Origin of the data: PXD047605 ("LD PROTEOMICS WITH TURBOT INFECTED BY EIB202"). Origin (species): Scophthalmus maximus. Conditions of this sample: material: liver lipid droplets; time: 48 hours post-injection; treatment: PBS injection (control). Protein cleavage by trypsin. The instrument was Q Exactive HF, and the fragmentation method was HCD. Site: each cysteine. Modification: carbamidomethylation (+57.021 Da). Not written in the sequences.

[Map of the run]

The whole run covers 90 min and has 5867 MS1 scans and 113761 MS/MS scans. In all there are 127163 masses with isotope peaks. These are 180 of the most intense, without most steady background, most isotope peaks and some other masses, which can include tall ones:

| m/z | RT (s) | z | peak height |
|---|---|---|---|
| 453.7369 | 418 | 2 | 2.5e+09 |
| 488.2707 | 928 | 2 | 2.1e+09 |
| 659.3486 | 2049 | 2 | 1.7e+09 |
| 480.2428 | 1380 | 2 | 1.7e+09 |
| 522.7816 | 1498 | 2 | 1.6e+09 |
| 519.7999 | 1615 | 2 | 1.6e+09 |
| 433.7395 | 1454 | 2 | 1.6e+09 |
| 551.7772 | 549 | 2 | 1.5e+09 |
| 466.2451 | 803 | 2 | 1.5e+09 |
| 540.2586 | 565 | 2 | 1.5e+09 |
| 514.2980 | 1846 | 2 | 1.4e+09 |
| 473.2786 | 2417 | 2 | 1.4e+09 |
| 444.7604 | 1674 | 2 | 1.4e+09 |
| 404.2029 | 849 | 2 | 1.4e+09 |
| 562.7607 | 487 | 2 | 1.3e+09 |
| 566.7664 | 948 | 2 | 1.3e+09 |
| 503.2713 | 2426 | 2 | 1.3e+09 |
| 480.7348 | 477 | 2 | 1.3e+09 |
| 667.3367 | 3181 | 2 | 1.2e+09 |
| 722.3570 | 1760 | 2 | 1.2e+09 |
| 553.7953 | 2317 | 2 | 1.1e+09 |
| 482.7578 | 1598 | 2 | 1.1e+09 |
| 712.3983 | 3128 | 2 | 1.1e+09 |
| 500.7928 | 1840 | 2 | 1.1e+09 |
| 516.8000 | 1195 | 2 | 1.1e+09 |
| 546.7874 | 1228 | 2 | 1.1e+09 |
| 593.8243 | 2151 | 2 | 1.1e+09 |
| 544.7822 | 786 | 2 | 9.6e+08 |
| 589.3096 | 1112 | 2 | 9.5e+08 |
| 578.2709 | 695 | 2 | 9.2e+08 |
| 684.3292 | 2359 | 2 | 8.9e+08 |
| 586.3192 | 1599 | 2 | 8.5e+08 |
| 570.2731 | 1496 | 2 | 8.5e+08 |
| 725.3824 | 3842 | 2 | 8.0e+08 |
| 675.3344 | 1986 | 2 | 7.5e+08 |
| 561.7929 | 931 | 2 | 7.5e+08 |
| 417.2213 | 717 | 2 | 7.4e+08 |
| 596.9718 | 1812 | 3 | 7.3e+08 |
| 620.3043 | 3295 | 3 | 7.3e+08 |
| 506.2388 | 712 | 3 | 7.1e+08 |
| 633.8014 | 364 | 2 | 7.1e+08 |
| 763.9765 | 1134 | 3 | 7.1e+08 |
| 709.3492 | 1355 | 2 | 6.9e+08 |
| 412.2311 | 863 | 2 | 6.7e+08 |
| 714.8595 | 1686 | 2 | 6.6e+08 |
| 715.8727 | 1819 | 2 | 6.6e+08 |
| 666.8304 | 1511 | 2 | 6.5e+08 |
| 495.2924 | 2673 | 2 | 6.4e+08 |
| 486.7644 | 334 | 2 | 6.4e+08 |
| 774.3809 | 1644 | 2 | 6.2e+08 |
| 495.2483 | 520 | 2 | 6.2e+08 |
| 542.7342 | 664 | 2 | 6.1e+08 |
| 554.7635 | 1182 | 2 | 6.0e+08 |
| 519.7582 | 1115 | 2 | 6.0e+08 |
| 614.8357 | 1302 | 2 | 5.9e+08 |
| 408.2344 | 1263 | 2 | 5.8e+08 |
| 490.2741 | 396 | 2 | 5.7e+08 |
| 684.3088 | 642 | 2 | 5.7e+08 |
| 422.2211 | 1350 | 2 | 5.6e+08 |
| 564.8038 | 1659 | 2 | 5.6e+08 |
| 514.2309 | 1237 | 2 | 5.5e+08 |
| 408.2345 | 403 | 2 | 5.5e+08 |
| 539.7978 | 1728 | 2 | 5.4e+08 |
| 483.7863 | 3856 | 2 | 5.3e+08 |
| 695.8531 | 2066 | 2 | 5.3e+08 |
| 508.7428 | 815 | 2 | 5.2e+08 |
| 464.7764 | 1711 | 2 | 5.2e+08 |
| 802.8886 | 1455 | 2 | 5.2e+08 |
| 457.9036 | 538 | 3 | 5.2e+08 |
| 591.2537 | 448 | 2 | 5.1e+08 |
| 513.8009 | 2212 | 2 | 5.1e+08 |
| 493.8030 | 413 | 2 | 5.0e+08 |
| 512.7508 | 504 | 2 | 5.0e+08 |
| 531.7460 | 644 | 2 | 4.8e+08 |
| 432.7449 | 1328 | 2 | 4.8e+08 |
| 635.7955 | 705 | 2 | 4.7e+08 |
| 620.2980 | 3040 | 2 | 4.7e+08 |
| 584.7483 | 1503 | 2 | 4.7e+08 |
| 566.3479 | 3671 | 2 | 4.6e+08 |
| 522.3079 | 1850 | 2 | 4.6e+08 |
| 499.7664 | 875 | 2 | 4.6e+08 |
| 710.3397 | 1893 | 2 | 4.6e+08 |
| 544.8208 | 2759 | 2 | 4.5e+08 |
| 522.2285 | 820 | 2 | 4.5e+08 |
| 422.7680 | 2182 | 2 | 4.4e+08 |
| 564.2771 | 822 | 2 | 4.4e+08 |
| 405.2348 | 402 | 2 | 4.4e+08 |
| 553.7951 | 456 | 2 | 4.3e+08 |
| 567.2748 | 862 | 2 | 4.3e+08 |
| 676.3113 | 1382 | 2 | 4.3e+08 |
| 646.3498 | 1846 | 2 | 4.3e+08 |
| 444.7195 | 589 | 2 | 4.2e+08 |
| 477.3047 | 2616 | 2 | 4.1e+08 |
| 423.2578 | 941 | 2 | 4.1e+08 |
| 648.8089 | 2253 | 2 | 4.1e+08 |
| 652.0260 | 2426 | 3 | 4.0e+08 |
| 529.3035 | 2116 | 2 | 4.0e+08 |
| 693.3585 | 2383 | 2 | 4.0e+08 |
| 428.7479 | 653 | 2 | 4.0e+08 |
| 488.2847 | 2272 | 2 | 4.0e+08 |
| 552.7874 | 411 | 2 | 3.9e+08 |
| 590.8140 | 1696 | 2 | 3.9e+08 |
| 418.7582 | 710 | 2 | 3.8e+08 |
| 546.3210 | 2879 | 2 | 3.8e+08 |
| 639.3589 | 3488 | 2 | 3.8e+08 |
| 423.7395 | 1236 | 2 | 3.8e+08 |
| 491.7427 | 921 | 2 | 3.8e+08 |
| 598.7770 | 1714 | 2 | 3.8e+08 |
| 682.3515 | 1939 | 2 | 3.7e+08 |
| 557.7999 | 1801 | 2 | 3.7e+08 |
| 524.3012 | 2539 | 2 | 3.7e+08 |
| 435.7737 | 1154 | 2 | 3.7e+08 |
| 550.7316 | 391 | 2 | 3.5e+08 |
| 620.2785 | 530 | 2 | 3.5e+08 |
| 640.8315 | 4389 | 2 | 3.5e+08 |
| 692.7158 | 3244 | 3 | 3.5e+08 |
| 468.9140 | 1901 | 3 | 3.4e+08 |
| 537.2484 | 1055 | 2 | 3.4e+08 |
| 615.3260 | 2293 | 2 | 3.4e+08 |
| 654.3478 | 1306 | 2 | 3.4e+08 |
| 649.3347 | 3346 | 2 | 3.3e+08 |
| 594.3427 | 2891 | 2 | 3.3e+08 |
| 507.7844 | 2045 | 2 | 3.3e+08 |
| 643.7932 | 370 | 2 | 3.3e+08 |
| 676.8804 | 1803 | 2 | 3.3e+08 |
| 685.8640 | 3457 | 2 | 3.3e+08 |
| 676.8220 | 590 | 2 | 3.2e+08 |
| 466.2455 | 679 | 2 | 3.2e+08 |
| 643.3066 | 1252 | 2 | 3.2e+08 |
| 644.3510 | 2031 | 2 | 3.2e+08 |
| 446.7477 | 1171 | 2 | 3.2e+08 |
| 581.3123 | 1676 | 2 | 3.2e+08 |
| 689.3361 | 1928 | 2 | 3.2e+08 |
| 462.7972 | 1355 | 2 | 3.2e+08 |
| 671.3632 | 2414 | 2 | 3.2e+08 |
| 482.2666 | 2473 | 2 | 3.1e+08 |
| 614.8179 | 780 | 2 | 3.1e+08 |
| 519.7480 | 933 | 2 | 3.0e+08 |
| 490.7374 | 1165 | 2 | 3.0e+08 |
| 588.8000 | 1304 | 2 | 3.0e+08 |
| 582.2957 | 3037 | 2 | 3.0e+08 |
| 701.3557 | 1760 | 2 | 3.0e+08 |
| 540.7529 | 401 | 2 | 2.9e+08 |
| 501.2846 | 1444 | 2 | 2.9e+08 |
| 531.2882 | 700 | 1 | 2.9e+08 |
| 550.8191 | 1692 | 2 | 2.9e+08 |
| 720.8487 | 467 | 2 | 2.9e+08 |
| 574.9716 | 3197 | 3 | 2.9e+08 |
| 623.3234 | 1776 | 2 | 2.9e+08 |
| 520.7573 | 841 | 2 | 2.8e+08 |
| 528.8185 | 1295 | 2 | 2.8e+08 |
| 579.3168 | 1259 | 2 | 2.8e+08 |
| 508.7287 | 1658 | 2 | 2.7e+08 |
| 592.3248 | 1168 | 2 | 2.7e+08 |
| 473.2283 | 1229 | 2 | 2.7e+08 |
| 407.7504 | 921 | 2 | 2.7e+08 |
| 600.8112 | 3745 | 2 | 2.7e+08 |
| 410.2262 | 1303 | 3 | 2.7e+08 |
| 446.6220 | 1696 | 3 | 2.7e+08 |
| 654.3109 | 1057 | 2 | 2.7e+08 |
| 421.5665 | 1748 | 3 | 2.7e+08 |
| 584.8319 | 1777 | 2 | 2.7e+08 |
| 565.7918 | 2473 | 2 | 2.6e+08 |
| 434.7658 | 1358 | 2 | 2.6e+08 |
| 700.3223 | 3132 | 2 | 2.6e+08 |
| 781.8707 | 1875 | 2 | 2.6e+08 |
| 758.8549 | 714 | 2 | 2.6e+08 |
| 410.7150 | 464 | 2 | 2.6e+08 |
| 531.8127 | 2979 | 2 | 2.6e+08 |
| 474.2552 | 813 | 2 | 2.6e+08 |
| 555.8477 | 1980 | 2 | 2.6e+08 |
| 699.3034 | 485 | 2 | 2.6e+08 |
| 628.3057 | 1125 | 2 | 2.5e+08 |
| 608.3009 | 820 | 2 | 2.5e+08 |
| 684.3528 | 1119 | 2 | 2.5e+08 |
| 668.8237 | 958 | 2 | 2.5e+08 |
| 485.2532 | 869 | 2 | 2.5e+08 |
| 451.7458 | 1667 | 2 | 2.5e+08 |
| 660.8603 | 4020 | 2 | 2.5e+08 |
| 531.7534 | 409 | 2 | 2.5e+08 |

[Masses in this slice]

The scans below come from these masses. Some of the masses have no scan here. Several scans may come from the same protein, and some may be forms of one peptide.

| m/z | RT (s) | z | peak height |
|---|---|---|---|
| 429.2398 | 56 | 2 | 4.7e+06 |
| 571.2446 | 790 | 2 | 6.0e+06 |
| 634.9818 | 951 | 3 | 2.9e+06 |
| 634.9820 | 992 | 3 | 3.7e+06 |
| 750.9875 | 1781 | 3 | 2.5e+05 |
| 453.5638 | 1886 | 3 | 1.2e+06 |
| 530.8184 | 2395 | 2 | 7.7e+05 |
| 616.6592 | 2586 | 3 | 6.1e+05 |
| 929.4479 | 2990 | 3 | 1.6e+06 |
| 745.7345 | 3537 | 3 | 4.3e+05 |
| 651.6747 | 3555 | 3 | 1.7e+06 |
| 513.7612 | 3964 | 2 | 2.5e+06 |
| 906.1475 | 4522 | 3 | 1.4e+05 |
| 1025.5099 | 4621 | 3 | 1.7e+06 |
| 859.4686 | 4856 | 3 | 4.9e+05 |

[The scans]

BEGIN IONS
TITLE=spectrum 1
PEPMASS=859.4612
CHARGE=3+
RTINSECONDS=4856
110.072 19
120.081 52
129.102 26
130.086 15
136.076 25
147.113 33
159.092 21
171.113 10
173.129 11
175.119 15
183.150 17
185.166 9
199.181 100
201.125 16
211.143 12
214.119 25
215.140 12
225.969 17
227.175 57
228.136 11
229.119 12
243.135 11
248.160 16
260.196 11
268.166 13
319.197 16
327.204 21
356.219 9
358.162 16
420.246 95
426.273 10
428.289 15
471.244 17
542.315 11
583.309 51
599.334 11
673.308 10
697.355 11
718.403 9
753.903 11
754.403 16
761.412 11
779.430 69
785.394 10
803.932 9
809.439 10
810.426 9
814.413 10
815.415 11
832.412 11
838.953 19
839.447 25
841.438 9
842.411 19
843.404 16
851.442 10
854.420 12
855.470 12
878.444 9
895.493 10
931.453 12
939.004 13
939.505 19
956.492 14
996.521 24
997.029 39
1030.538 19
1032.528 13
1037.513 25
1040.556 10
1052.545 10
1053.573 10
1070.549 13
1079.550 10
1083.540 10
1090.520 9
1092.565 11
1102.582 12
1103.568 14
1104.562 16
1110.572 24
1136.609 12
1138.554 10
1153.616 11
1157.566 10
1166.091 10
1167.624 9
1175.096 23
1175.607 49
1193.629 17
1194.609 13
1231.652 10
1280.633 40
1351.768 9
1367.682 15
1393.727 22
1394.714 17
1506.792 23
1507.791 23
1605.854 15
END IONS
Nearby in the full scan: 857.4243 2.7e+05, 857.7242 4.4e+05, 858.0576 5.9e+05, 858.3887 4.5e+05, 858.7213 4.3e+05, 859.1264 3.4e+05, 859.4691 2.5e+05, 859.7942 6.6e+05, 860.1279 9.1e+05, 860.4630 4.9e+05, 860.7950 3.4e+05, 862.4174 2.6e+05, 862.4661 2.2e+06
Putative peptide: ILEDLDSLAVLISYSHTYNPALK via the M+1 peak, 99%
Peak assignments: 147.11 y1 | 260.20 y2 | 428.29 y4 | 1030.54 y9 | 1280.63 y11 | 1393.73 y12 | 697.36 y12^2+ | 1506.79 y13 | 753.90 y13^2+ | 1605.85 y14 | 838.95 y15^2+ | 895.49 y16^2+ | 939.00 y17^2+ | 996.52 y18^2+ | 1110.57 y20^2+ | 1175.10 y21^2+ | 1231.65 y22^2+ | 227.18 b2 | 356.22 b3 | 471.24 b4 | 129.10 y1-18 | 130.09 y1-17 | 1175.61 y10-18 | 1166.09 y21-18^2+ | 199.18 a2 | 358.16 internal-LED | 110.07 imm(H) | 136.08 imm(Y) | 754.40 y13^2+ 13C | 939.51 y17^2+ 13C | 997.03 y18^2+ 13C | 1507.79 y13 13C

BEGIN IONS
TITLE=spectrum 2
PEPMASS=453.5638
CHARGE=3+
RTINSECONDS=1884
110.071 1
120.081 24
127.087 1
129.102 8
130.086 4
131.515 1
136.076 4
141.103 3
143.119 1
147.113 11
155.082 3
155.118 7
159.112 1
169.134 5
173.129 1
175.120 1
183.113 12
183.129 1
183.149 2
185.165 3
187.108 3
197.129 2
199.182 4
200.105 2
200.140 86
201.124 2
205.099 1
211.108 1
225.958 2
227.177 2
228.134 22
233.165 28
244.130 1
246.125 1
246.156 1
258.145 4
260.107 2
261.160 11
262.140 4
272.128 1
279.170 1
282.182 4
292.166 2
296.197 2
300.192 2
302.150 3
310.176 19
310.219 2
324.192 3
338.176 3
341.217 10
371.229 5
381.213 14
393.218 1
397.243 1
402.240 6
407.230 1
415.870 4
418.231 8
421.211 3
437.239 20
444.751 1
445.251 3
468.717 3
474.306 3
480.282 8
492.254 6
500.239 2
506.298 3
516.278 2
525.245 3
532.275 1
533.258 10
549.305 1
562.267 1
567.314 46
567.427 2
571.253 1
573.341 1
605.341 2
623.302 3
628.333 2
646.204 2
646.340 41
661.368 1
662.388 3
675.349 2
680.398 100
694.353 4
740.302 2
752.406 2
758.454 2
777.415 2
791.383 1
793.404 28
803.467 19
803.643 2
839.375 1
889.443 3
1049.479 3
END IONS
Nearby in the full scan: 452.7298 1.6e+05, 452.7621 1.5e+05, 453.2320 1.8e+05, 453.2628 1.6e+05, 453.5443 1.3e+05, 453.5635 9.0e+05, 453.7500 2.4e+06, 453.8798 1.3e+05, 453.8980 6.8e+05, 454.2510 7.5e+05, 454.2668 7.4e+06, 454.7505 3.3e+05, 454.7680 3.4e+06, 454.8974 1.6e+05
Putative peptide: IPVCVDLHDYK, 90%
Peak assignments: 147.11 y1 | 310.18 y2 | 562.27 y4 | 675.35 y5 | 338.18 y5^2+ | 889.44 y7 | 1049.48 y8 | 525.25 y8^2+ | 623.30 y10^2+ | 415.87 y10^3+ | 310.22 b3 | 129.10 y1-18 | 130.09 y1-17 | 292.17 y2-18 | 183.15 a2 | 110.07 imm(H) | 136.08 imm(Y)

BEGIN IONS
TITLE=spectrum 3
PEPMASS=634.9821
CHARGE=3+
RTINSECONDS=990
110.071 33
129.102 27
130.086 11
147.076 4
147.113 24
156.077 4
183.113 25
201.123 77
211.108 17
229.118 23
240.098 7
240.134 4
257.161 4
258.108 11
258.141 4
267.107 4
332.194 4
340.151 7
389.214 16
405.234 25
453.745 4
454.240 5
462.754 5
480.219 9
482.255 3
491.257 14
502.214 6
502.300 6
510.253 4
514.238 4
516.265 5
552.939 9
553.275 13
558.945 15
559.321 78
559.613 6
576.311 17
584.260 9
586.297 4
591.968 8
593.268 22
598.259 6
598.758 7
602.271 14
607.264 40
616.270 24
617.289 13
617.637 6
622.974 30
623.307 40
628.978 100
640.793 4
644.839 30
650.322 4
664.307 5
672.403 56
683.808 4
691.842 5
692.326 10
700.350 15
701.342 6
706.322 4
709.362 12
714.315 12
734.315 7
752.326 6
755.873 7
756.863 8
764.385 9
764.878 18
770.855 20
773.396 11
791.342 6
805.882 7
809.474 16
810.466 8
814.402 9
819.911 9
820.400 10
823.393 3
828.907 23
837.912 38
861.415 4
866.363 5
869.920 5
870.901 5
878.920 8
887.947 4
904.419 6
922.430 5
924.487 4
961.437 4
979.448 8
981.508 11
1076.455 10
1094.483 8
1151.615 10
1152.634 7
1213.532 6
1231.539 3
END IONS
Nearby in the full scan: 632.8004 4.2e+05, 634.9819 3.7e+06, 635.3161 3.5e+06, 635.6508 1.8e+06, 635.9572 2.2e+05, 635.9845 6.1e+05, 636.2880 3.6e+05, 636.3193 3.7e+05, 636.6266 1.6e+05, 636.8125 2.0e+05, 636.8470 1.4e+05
Putative peptide: EVEQEHGLGN(+0.98)HIGLGGQK, 99%
Peak assignments: 147.11 y1 | 332.19 y3 | 389.21 y4 | 502.30 y5 | 559.32 y6 | 672.40 y7 | 809.47 y8 | 405.23 y8^2+ | 924.49 y9 | 462.75 y9^2+ | 981.51 y10 | 491.26 y10^2+ | 1151.62 y12 | 576.31 y12^2+ | 644.84 y13^2+ | 709.36 y14^2+ | 773.40 y15^2+ | 837.91 y16^2+ | 558.95 y16^3+ | 591.97 y17^3+ | 229.12 b2 | 752.33 b6 | 922.43 b8 | 979.45 b9 | 1094.48 b10 | 1231.54 b11 | 616.27 b11^2+ | 878.92 b17^2+ | 129.10 y1-18 | 130.09 y1-17 | 257.16 y2-18 | 258.14 y2-17 | 454.24 y9-17^2+ | 700.35 y14-18^2+ | 764.39 y15-18^2+ | 764.88 y15-17^2+ | 828.91 y16-18^2+ | 211.11 b2-18 | 340.15 b3-18 | 734.32 b6-18 | 791.34 b7-18 | 904.42 b8-18 | 961.44 b9-18 | 1076.46 b10-18 | 1213.53 b11-18 | 607.26 b11-18^2+ | 664.31 b12-17^2+ | 692.33 b13-18^2+ | 805.88 b16-18^2+ | 869.92 b17-18^2+ | 201.12 a2 | 628.98 p-18^3+ | 240.10 internal-EQ-18 | 258.11 internal-EQ | 267.11 internal-EH | 110.07 imm(H)

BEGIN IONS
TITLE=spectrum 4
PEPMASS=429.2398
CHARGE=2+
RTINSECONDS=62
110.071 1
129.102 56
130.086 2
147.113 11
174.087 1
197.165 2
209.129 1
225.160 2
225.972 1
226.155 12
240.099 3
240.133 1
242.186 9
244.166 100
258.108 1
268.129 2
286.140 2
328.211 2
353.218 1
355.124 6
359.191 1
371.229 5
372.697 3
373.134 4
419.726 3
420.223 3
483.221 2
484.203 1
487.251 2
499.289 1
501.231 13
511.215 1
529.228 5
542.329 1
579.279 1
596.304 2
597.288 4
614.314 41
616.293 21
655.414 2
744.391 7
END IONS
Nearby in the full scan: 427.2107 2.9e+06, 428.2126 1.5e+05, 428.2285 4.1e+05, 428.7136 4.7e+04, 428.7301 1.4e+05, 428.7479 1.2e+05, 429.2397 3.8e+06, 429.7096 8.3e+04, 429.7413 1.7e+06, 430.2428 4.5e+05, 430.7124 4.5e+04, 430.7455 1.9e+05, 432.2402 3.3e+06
Putative peptide: LKEQDPK, 99%
Peak assignments: 147.11 y1 | 244.17 y2 | 359.19 y3 | 487.25 y4 | 616.29 y5 | 744.39 y6 | 372.70 y6^2+ | 242.19 b2 | 371.23 b3 | 499.29 b4 | 614.31 b5 | 129.10 y1-18 | 130.09 y1-17 | 226.16 y2-18 | 225.16 b2-17 | 353.22 b3-18 | 596.30 b5-18 | 597.29 b5-17 | 240.10 internal-EQ-18 | 258.11 internal-EQ | 355.12 internal-EQD-18 | 373.13 internal-EQD | 501.23 internal-KEQD

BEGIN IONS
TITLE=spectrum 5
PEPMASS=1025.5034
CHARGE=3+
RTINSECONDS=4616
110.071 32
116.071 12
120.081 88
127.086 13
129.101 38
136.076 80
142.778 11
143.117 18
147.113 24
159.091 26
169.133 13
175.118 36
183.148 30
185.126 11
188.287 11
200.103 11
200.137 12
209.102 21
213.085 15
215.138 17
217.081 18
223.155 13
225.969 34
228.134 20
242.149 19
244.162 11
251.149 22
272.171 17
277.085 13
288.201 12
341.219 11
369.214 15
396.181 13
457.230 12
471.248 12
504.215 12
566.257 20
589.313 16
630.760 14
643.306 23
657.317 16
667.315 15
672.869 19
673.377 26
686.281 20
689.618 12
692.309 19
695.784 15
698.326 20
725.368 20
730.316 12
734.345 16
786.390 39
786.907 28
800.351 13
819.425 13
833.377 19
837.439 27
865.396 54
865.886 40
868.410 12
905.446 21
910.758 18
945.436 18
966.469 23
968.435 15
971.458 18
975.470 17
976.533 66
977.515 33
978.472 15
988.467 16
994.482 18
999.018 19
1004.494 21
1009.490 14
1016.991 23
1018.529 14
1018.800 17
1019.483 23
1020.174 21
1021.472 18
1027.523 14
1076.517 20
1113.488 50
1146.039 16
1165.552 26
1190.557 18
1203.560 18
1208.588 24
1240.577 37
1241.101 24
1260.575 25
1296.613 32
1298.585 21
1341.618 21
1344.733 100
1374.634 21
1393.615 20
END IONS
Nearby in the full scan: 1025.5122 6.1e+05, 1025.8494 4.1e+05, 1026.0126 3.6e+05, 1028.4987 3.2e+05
Putative peptide: unidentified

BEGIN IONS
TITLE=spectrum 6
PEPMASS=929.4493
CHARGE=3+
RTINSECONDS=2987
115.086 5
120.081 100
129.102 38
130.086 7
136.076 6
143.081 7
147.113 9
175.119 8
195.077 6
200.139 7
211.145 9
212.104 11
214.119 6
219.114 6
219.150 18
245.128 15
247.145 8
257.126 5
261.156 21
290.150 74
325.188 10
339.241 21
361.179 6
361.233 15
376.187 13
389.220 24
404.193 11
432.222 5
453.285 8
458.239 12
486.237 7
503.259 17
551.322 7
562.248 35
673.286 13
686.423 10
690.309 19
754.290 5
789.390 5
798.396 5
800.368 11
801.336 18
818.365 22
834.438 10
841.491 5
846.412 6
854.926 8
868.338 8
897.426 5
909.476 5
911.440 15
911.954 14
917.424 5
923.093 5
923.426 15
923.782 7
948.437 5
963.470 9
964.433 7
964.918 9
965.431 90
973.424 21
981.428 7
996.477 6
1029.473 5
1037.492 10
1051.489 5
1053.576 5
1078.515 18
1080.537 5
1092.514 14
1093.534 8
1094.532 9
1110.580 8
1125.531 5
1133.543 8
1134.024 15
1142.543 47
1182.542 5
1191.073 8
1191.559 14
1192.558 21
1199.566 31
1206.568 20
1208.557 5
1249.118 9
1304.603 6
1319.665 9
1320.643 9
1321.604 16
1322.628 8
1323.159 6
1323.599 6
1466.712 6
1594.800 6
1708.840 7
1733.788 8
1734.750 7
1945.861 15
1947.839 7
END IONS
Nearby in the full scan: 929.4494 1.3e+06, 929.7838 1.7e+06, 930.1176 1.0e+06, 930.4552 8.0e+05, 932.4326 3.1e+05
Putative peptide: AAFVNPLKPDGPEEENIFQQGEDNK, 99%
Peak assignments: 147.11 y1 | 261.16 y2 | 376.19 y3 | 562.25 y5 | 690.31 y6 | 818.37 y7 | 965.43 y8 | 1078.52 y9 | 1192.56 y10 | 1321.60 y11 | 1733.79 y15 | 1945.86 y17 | 973.42 y17^2+ | 1142.54 y20^2+ | 1199.57 y21^2+ | 1249.12 y22^2+ | 1322.63 y23^2+ | 143.08 b2 | 290.15 b3 | 389.22 b4 | 503.26 b5 | 841.49 b8 | 1053.58 b10 | 1110.58 b11 | 1594.80 b15 | 1708.84 b16 | 854.93 b16^2+ | 911.44 b17^2+ | 129.10 y1-18 | 130.09 y1-17 | 673.29 y6-17 | 800.37 y7-18 | 801.34 y7-17 | 964.43 y17-18^2+ | 964.92 y17-17^2+ | 1133.54 y20-18^2+ | 1134.02 y20-17^2+ | 486.24 b5-17 | 1319.67 b13-17 | 789.39 b15-17^2+ | 846.41 b16-17^2+ | 115.09 a2 | 923.78 p-17^3+ | 211.15 internal-PL | 212.10 internal-NP | 214.12 internal-VN | 219.11 internal-AF | 219.15 internal-FV-28 | 247.15 internal-FV | 257.13 internal-QQ | 325.19 internal-NPL | 339.24 internal-PLK | 404.19 internal-FQQ | 432.22 internal-AFVN | 453.29 internal-NPLK | 458.24 internal-FVNP | 551.32 internal-PLKPD | 120.08 imm(F)

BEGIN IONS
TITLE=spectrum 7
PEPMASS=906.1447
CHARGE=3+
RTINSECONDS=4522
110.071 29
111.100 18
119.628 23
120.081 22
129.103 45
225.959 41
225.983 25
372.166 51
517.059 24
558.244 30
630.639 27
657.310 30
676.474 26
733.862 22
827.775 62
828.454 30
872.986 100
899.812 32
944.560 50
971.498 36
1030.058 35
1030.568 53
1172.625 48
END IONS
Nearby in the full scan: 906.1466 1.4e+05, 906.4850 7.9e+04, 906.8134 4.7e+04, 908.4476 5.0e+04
Putative peptide: YAHWVVSQPPDSYLKPLMTELLK via the M+1 peak, 60%; alternatively other, 40%
Peak assignments: 944.56 y8 | 872.99 y15^2+ | 1030.06 y18^2+ | 1172.63 y20^2+ | 827.78 y21^3+ | 372.17 b3 | 558.24 b4 | 657.31 b5 | 129.10 y1-18 | 899.81 p-18^3+ | 110.07 imm(H) | 1030.57 y18^2+ 13C

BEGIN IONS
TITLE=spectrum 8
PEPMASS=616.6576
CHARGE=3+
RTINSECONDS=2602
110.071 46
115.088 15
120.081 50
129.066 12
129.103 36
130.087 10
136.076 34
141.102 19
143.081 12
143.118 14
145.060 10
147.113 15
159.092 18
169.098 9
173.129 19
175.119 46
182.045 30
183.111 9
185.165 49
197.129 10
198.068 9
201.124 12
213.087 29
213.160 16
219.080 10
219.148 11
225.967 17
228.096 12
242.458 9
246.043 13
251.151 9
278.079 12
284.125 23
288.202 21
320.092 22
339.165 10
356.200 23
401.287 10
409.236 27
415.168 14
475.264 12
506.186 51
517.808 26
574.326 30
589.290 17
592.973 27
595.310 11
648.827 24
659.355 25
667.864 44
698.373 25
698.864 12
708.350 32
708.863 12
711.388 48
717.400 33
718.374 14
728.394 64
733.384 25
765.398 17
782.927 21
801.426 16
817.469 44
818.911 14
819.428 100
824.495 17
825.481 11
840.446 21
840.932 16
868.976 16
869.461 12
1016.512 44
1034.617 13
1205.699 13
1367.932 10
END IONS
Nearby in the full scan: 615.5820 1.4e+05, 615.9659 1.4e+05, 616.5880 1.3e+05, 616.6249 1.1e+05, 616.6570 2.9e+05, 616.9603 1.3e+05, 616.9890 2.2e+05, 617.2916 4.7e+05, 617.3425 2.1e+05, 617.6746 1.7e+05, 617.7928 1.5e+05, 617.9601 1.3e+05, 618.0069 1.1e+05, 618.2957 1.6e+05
Putative peptide: APDMVEGNPLLHVSNVR, 90%
Peak assignments: 175.12 y1 | 475.26 y4 | 574.33 y5 | 711.39 y6 | 356.20 y6^2+ | 1034.62 y9 | 517.81 y9^2+ | 667.86 y12^2+ | 717.40 y13^2+ | 782.93 y14^2+ | 840.45 y15^2+ | 592.97 y16^3+ | 169.10 b2 | 284.13 b3 | 415.17 b4 | 659.36 y12-17^2+ | 141.10 a2 | 110.07 imm(H)

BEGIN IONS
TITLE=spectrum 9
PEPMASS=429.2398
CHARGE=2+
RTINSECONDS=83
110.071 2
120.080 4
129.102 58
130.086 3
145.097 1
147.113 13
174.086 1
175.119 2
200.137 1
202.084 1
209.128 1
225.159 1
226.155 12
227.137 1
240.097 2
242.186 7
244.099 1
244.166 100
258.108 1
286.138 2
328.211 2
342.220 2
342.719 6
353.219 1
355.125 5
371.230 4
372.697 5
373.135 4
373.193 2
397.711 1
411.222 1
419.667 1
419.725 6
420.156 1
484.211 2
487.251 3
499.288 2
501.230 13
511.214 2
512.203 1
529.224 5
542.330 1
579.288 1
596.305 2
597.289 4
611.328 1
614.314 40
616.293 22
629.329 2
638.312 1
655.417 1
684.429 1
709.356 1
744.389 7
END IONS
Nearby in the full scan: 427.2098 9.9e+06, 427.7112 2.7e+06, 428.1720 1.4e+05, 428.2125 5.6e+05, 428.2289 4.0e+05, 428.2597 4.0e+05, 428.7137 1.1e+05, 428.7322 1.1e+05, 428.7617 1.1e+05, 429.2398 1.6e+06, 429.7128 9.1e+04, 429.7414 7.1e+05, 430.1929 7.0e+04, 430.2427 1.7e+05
The same precursor as scan 4 and at about the same time. Shared peaks include that scan's b4, b5, y1, y2, y4, y5, y6 and y6^2+.
Putative peptide: LKEQDPK, 99%
Peak assignments: 147.11 y1 | 244.17 y2 | 487.25 y4 | 616.29 y5 | 744.39 y6 | 372.70 y6^2+ | 242.19 b2 | 371.23 b3 | 499.29 b4 | 614.31 b5 | 129.10 y1-18 | 130.09 y1-17 | 226.16 y2-18 | 227.14 y2-17 | 225.16 b2-17 | 353.22 b3-18 | 596.31 b5-18 | 597.29 b5-17 | 240.10 internal-EQ-18 | 258.11 internal-EQ | 355.13 internal-EQD-18 | 373.14 internal-EQD | 501.23 internal-KEQD

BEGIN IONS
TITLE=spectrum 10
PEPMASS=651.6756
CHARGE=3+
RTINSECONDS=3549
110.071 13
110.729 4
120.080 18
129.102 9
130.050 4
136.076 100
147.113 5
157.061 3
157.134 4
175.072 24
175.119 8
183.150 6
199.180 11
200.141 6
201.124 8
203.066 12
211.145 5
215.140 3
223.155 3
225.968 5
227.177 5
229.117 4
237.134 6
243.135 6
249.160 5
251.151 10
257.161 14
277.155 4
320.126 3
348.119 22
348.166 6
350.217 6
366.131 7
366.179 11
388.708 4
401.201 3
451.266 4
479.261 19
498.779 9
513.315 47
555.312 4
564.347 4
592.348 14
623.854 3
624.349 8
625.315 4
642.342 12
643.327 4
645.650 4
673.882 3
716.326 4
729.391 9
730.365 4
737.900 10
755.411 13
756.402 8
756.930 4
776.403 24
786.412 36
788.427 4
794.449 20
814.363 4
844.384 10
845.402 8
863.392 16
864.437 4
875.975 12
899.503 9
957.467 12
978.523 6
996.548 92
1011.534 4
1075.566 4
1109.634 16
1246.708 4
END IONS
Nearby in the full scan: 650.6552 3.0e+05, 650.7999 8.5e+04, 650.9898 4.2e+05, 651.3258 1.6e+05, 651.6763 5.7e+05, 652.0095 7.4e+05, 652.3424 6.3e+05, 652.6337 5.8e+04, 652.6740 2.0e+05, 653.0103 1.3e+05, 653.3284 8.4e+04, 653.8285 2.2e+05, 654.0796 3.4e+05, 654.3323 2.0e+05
Putative peptide: DSYLEVHLPLGSEPQLR, 99%
Peak assignments: 175.12 y1 | 513.32 y4 | 257.16 y4^2+ | 729.39 y6 | 786.41 y7 | 899.50 y8 | 996.55 y9 | 498.78 y9^2+ | 1109.63 y10 | 1246.71 y11 | 623.85 y11^2+ | 737.90 y13^2+ | 794.45 y14^2+ | 875.98 y15^2+ | 203.07 b2 | 366.13 b3 | 844.38 b7 | 957.47 b8 | 624.35 y5-18 | 348.12 b3-18 | 175.07 a2 | 183.15 internal-LP-28 | 201.12 internal-EV-28 | 211.15 internal-LP | 215.14 internal-LE-28 | 223.16 internal-HL-28 | 229.12 internal-EV | 237.13 internal-VH | 243.14 internal-LE | 249.16 internal-YL-28 | 251.15 internal-HL | 277.16 internal-YL | 348.17 internal-EVH-18 | 350.22 internal-VHL | 366.18 internal-EVH | 479.26 internal-LEVH | 110.07 imm(H) | 136.08 imm(Y)

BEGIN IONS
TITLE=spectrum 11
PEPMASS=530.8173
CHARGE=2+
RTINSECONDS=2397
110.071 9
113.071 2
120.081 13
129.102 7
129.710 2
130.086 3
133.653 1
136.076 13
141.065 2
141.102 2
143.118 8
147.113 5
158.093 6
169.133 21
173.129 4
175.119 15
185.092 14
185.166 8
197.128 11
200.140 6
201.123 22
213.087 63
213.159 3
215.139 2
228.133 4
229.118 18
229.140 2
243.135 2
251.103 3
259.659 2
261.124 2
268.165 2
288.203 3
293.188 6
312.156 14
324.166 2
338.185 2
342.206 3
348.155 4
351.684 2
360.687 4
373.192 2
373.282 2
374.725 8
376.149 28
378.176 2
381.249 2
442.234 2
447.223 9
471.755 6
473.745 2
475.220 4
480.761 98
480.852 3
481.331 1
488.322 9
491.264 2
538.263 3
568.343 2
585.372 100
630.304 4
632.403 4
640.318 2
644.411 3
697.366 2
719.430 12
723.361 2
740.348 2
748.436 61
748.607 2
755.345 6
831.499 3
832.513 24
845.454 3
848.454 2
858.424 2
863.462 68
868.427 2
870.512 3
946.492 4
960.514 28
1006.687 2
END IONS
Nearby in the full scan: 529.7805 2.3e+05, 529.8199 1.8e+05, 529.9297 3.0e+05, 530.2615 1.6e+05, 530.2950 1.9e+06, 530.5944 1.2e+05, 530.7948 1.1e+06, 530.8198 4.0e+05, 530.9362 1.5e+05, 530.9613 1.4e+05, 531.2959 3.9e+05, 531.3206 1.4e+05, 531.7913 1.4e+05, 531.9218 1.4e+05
Putative peptide: VELSTASLLK, 60%; alternatively other, 40%
Peak assignments: 147.11 y1 | 373.28 y3 | 632.40 y6 | 719.43 y7 | 832.51 y8 | 229.12 b2 | 342.21 b3 | 129.10 y1-18 | 130.09 y1-17 | 201.12 a2
Further peaks fit a co-eluting peptide: VPDYPSLLR (2+, m/z 530.30): 175.12 y1 | 197.13 b2 | 288.20 y2 | 312.16 b3 | 475.22 b4 | 488.32 y4 | 585.37 y5 | 748.44 y6 | 863.46 y7 | 960.51 y8

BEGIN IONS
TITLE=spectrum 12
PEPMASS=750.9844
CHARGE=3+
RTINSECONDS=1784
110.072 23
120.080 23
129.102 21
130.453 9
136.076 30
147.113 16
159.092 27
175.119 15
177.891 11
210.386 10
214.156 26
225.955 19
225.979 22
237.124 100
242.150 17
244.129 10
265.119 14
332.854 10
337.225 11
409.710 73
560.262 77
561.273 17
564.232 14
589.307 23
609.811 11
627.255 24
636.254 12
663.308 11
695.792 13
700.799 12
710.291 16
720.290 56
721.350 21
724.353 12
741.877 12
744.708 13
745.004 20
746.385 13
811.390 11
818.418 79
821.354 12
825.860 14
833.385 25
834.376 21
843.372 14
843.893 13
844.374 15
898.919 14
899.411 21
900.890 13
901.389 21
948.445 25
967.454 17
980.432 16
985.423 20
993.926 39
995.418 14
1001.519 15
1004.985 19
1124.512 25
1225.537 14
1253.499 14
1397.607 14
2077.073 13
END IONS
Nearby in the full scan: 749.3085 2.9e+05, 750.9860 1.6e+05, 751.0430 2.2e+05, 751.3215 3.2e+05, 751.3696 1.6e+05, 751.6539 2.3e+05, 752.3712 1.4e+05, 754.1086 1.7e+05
Putative peptide: TYWDHADHTGSFLCPQCR, 99%
Peak assignments: 175.12 y1 | 560.26 y4 | 720.29 y5 | 833.39 y6 | 980.43 y7 | 1124.51 y9 | 1225.54 y10 | 843.37 y14^2+ | 900.89 y15^2+ | 993.93 y16^2+ | 265.12 b2 | 564.23 b9^2+ | 636.25 b11^2+ | 834.38 y14-18^2+ | 985.42 y16-17^2+ | 1253.50 b11-18 | 627.26 b11-18^2+ | 700.80 b12-18^2+ | 237.12 a2 | 110.07 imm(H) | 120.08 imm(F) | 136.08 imm(Y) | 159.09 imm(W) | 901.39 y15^2+ 13C

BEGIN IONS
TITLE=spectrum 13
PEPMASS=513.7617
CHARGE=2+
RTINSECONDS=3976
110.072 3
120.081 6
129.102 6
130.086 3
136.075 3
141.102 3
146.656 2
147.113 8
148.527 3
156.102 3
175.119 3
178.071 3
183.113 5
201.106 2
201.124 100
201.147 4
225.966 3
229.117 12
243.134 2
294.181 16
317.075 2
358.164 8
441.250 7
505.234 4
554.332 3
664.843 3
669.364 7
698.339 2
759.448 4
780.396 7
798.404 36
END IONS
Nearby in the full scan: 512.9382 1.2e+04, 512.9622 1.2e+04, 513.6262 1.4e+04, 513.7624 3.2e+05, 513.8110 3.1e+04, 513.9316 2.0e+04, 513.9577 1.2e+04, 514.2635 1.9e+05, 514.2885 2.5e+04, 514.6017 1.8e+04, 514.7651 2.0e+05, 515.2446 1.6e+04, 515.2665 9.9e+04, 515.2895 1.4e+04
Putative peptide: DIEDLFFK, 99%
Peak assignments: 147.11 y1 | 294.18 y2 | 441.25 y3 | 554.33 y4 | 669.36 y5 | 798.40 y6 | 229.12 b2 | 358.16 b3 | 129.10 y1-18 | 130.09 y1-17 | 780.40 y6-18 | 201.12 a2 | 243.13 internal-IE | 120.08 imm(F)

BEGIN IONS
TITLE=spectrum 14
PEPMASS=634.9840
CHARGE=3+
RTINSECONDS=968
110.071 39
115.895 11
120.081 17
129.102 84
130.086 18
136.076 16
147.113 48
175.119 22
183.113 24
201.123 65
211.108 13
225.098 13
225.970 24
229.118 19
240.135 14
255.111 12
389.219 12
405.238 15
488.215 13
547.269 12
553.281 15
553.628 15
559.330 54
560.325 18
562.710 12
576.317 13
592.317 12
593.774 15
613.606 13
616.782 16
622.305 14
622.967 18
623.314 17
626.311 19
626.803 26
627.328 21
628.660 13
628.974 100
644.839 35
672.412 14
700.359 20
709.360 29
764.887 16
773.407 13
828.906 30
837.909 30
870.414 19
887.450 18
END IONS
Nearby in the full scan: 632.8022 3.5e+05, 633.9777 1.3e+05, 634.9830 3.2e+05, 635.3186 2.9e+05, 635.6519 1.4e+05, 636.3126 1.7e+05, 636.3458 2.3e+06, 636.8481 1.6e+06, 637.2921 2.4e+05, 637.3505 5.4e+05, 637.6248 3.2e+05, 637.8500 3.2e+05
Same precursor as scan 3 and at about the same time. The peaks in common include that scan's y6, y7, y8^2+, y12^2+, y13^2+, y14^2+, y15^2+ and y16^2+.
Putative peptide: EVEQEHGLGN(+0.98)HIGLGGQK, 95%
Peak assignments: 147.11 y1 | 389.22 y4 | 559.33 y6 | 672.41 y7 | 405.24 y8^2+ | 576.32 y12^2+ | 644.84 y13^2+ | 709.36 y14^2+ | 773.41 y15^2+ | 837.91 y16^2+ | 887.45 y17^2+ | 229.12 b2 | 129.10 y1-18 | 130.09 y1-17 | 700.36 y14-18^2+ | 764.89 y15-17^2+ | 828.91 y16-18^2+ | 211.11 b2-18 | 870.41 b17-17^2+ | 201.12 a2 | 628.97 p-18^3+ | 110.07 imm(H)

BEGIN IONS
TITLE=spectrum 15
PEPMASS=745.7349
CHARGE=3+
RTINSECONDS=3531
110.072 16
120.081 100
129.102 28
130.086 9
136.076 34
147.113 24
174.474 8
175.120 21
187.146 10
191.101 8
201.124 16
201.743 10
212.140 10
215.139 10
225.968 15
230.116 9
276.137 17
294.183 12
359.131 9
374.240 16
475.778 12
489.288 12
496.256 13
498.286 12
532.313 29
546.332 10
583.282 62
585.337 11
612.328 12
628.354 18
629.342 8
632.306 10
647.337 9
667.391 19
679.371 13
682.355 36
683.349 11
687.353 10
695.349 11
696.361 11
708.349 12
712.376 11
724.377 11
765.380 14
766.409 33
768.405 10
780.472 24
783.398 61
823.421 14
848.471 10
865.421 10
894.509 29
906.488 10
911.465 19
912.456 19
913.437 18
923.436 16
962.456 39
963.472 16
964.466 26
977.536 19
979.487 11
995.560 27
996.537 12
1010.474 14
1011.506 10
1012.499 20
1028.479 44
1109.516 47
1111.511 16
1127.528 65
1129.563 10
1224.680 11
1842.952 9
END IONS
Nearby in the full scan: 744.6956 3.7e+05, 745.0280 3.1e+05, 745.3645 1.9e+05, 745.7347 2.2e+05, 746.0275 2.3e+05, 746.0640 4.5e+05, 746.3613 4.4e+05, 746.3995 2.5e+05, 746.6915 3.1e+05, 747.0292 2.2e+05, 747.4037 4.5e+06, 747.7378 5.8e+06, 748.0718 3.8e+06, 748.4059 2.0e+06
Putative peptide: IVHGLFLNTLDTQTVSFSSR, 90%
Peak assignments: 175.12 y1 | 496.26 y4 | 583.28 y5 | 682.36 y6 | 783.40 y7 | 911.47 y8 | 1012.50 y9 | 1127.53 y10 | 667.39 b6 | 780.47 b7 | 894.51 b8 | 995.56 b9 | 498.29 b9^2+ | 765.38 y7-18 | 1109.52 y10-18 | 489.29 b9-18^2+ | 768.41 b14-18^2+ | 201.12 internal-TV | 215.14 internal-TL | 110.07 imm(H) | 120.08 imm(F)
Further peaks fit a co-eluting peptide: KM(+15.99)PIVFDDFVDM(+15.99)SFGTGAVK (3+, m/z 746.03): 147.11 y1 | 276.14 b2 | 374.24 y4 | 585.34 b5 | 679.37 y7 | 766.41 y8 | 913.44 y9 | 962.46 b8

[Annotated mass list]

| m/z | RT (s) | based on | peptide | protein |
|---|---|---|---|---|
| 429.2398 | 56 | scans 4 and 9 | LKEQDPK | tmem205 |
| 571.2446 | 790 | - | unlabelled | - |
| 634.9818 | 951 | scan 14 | EVEQEHGLGN(+0.98)HIGLGGQK | tmem205 |
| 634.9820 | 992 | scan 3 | EVEQEHGLGN(+0.98)HIGLGGQK | tmem205 |
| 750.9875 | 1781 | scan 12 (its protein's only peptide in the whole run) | TYWDHADHTGSFLCPQCR | ftr83 (rests on one peptide) |
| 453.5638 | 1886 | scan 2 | IPVCVDLHDYK | gas6 |
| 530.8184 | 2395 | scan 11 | VELSTASLLK (uncertain) | ACOT9, if the peptide is right |
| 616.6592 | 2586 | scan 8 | APDMVEGNPLLHVSNVR | ACOT9 |
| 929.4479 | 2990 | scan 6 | AAFVNPLKPDGPEEENIFQQGEDNK | ACOT9 |
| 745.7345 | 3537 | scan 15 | IVHGLFLNTLDTQTVSFSSR | ACOT9 |
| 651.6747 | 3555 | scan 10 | DSYLEVHLPLGSEPQLR | ACOT9 |
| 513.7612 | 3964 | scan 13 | DIEDLFFK | srsf9 |
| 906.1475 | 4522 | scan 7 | YAHWVVSQPPDSYLKPLMTELLK via the M+1 peak (uncertain) | Fibronectin type-III domain-containing protein (A0A6A4SJ33), if the peptide is right |
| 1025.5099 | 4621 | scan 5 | unlabelled | - |
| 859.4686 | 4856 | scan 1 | ILEDLDSLAVLISYSHTYNPALK via the M+1 peak | ACOT9 |

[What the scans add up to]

- Scans 1, 6, 8, 10 and 15: 5 peptides of Acyl-CoA thioesterase 9, tandem duplicate 1 (ACOT9, A0A8D3DM82). These scans cover residues 31-47, 91-107, 122-144, 219-243 and 266-285 of its 473 residues. Scan 11 may belong here too.
- Scans 3, 4, 9 and 14: 2 peptides of Transmembrane protein 205 (tmem205, A0A2U9CQM2). These scans cover residues 119-136 and 142-148 of its 188 residues.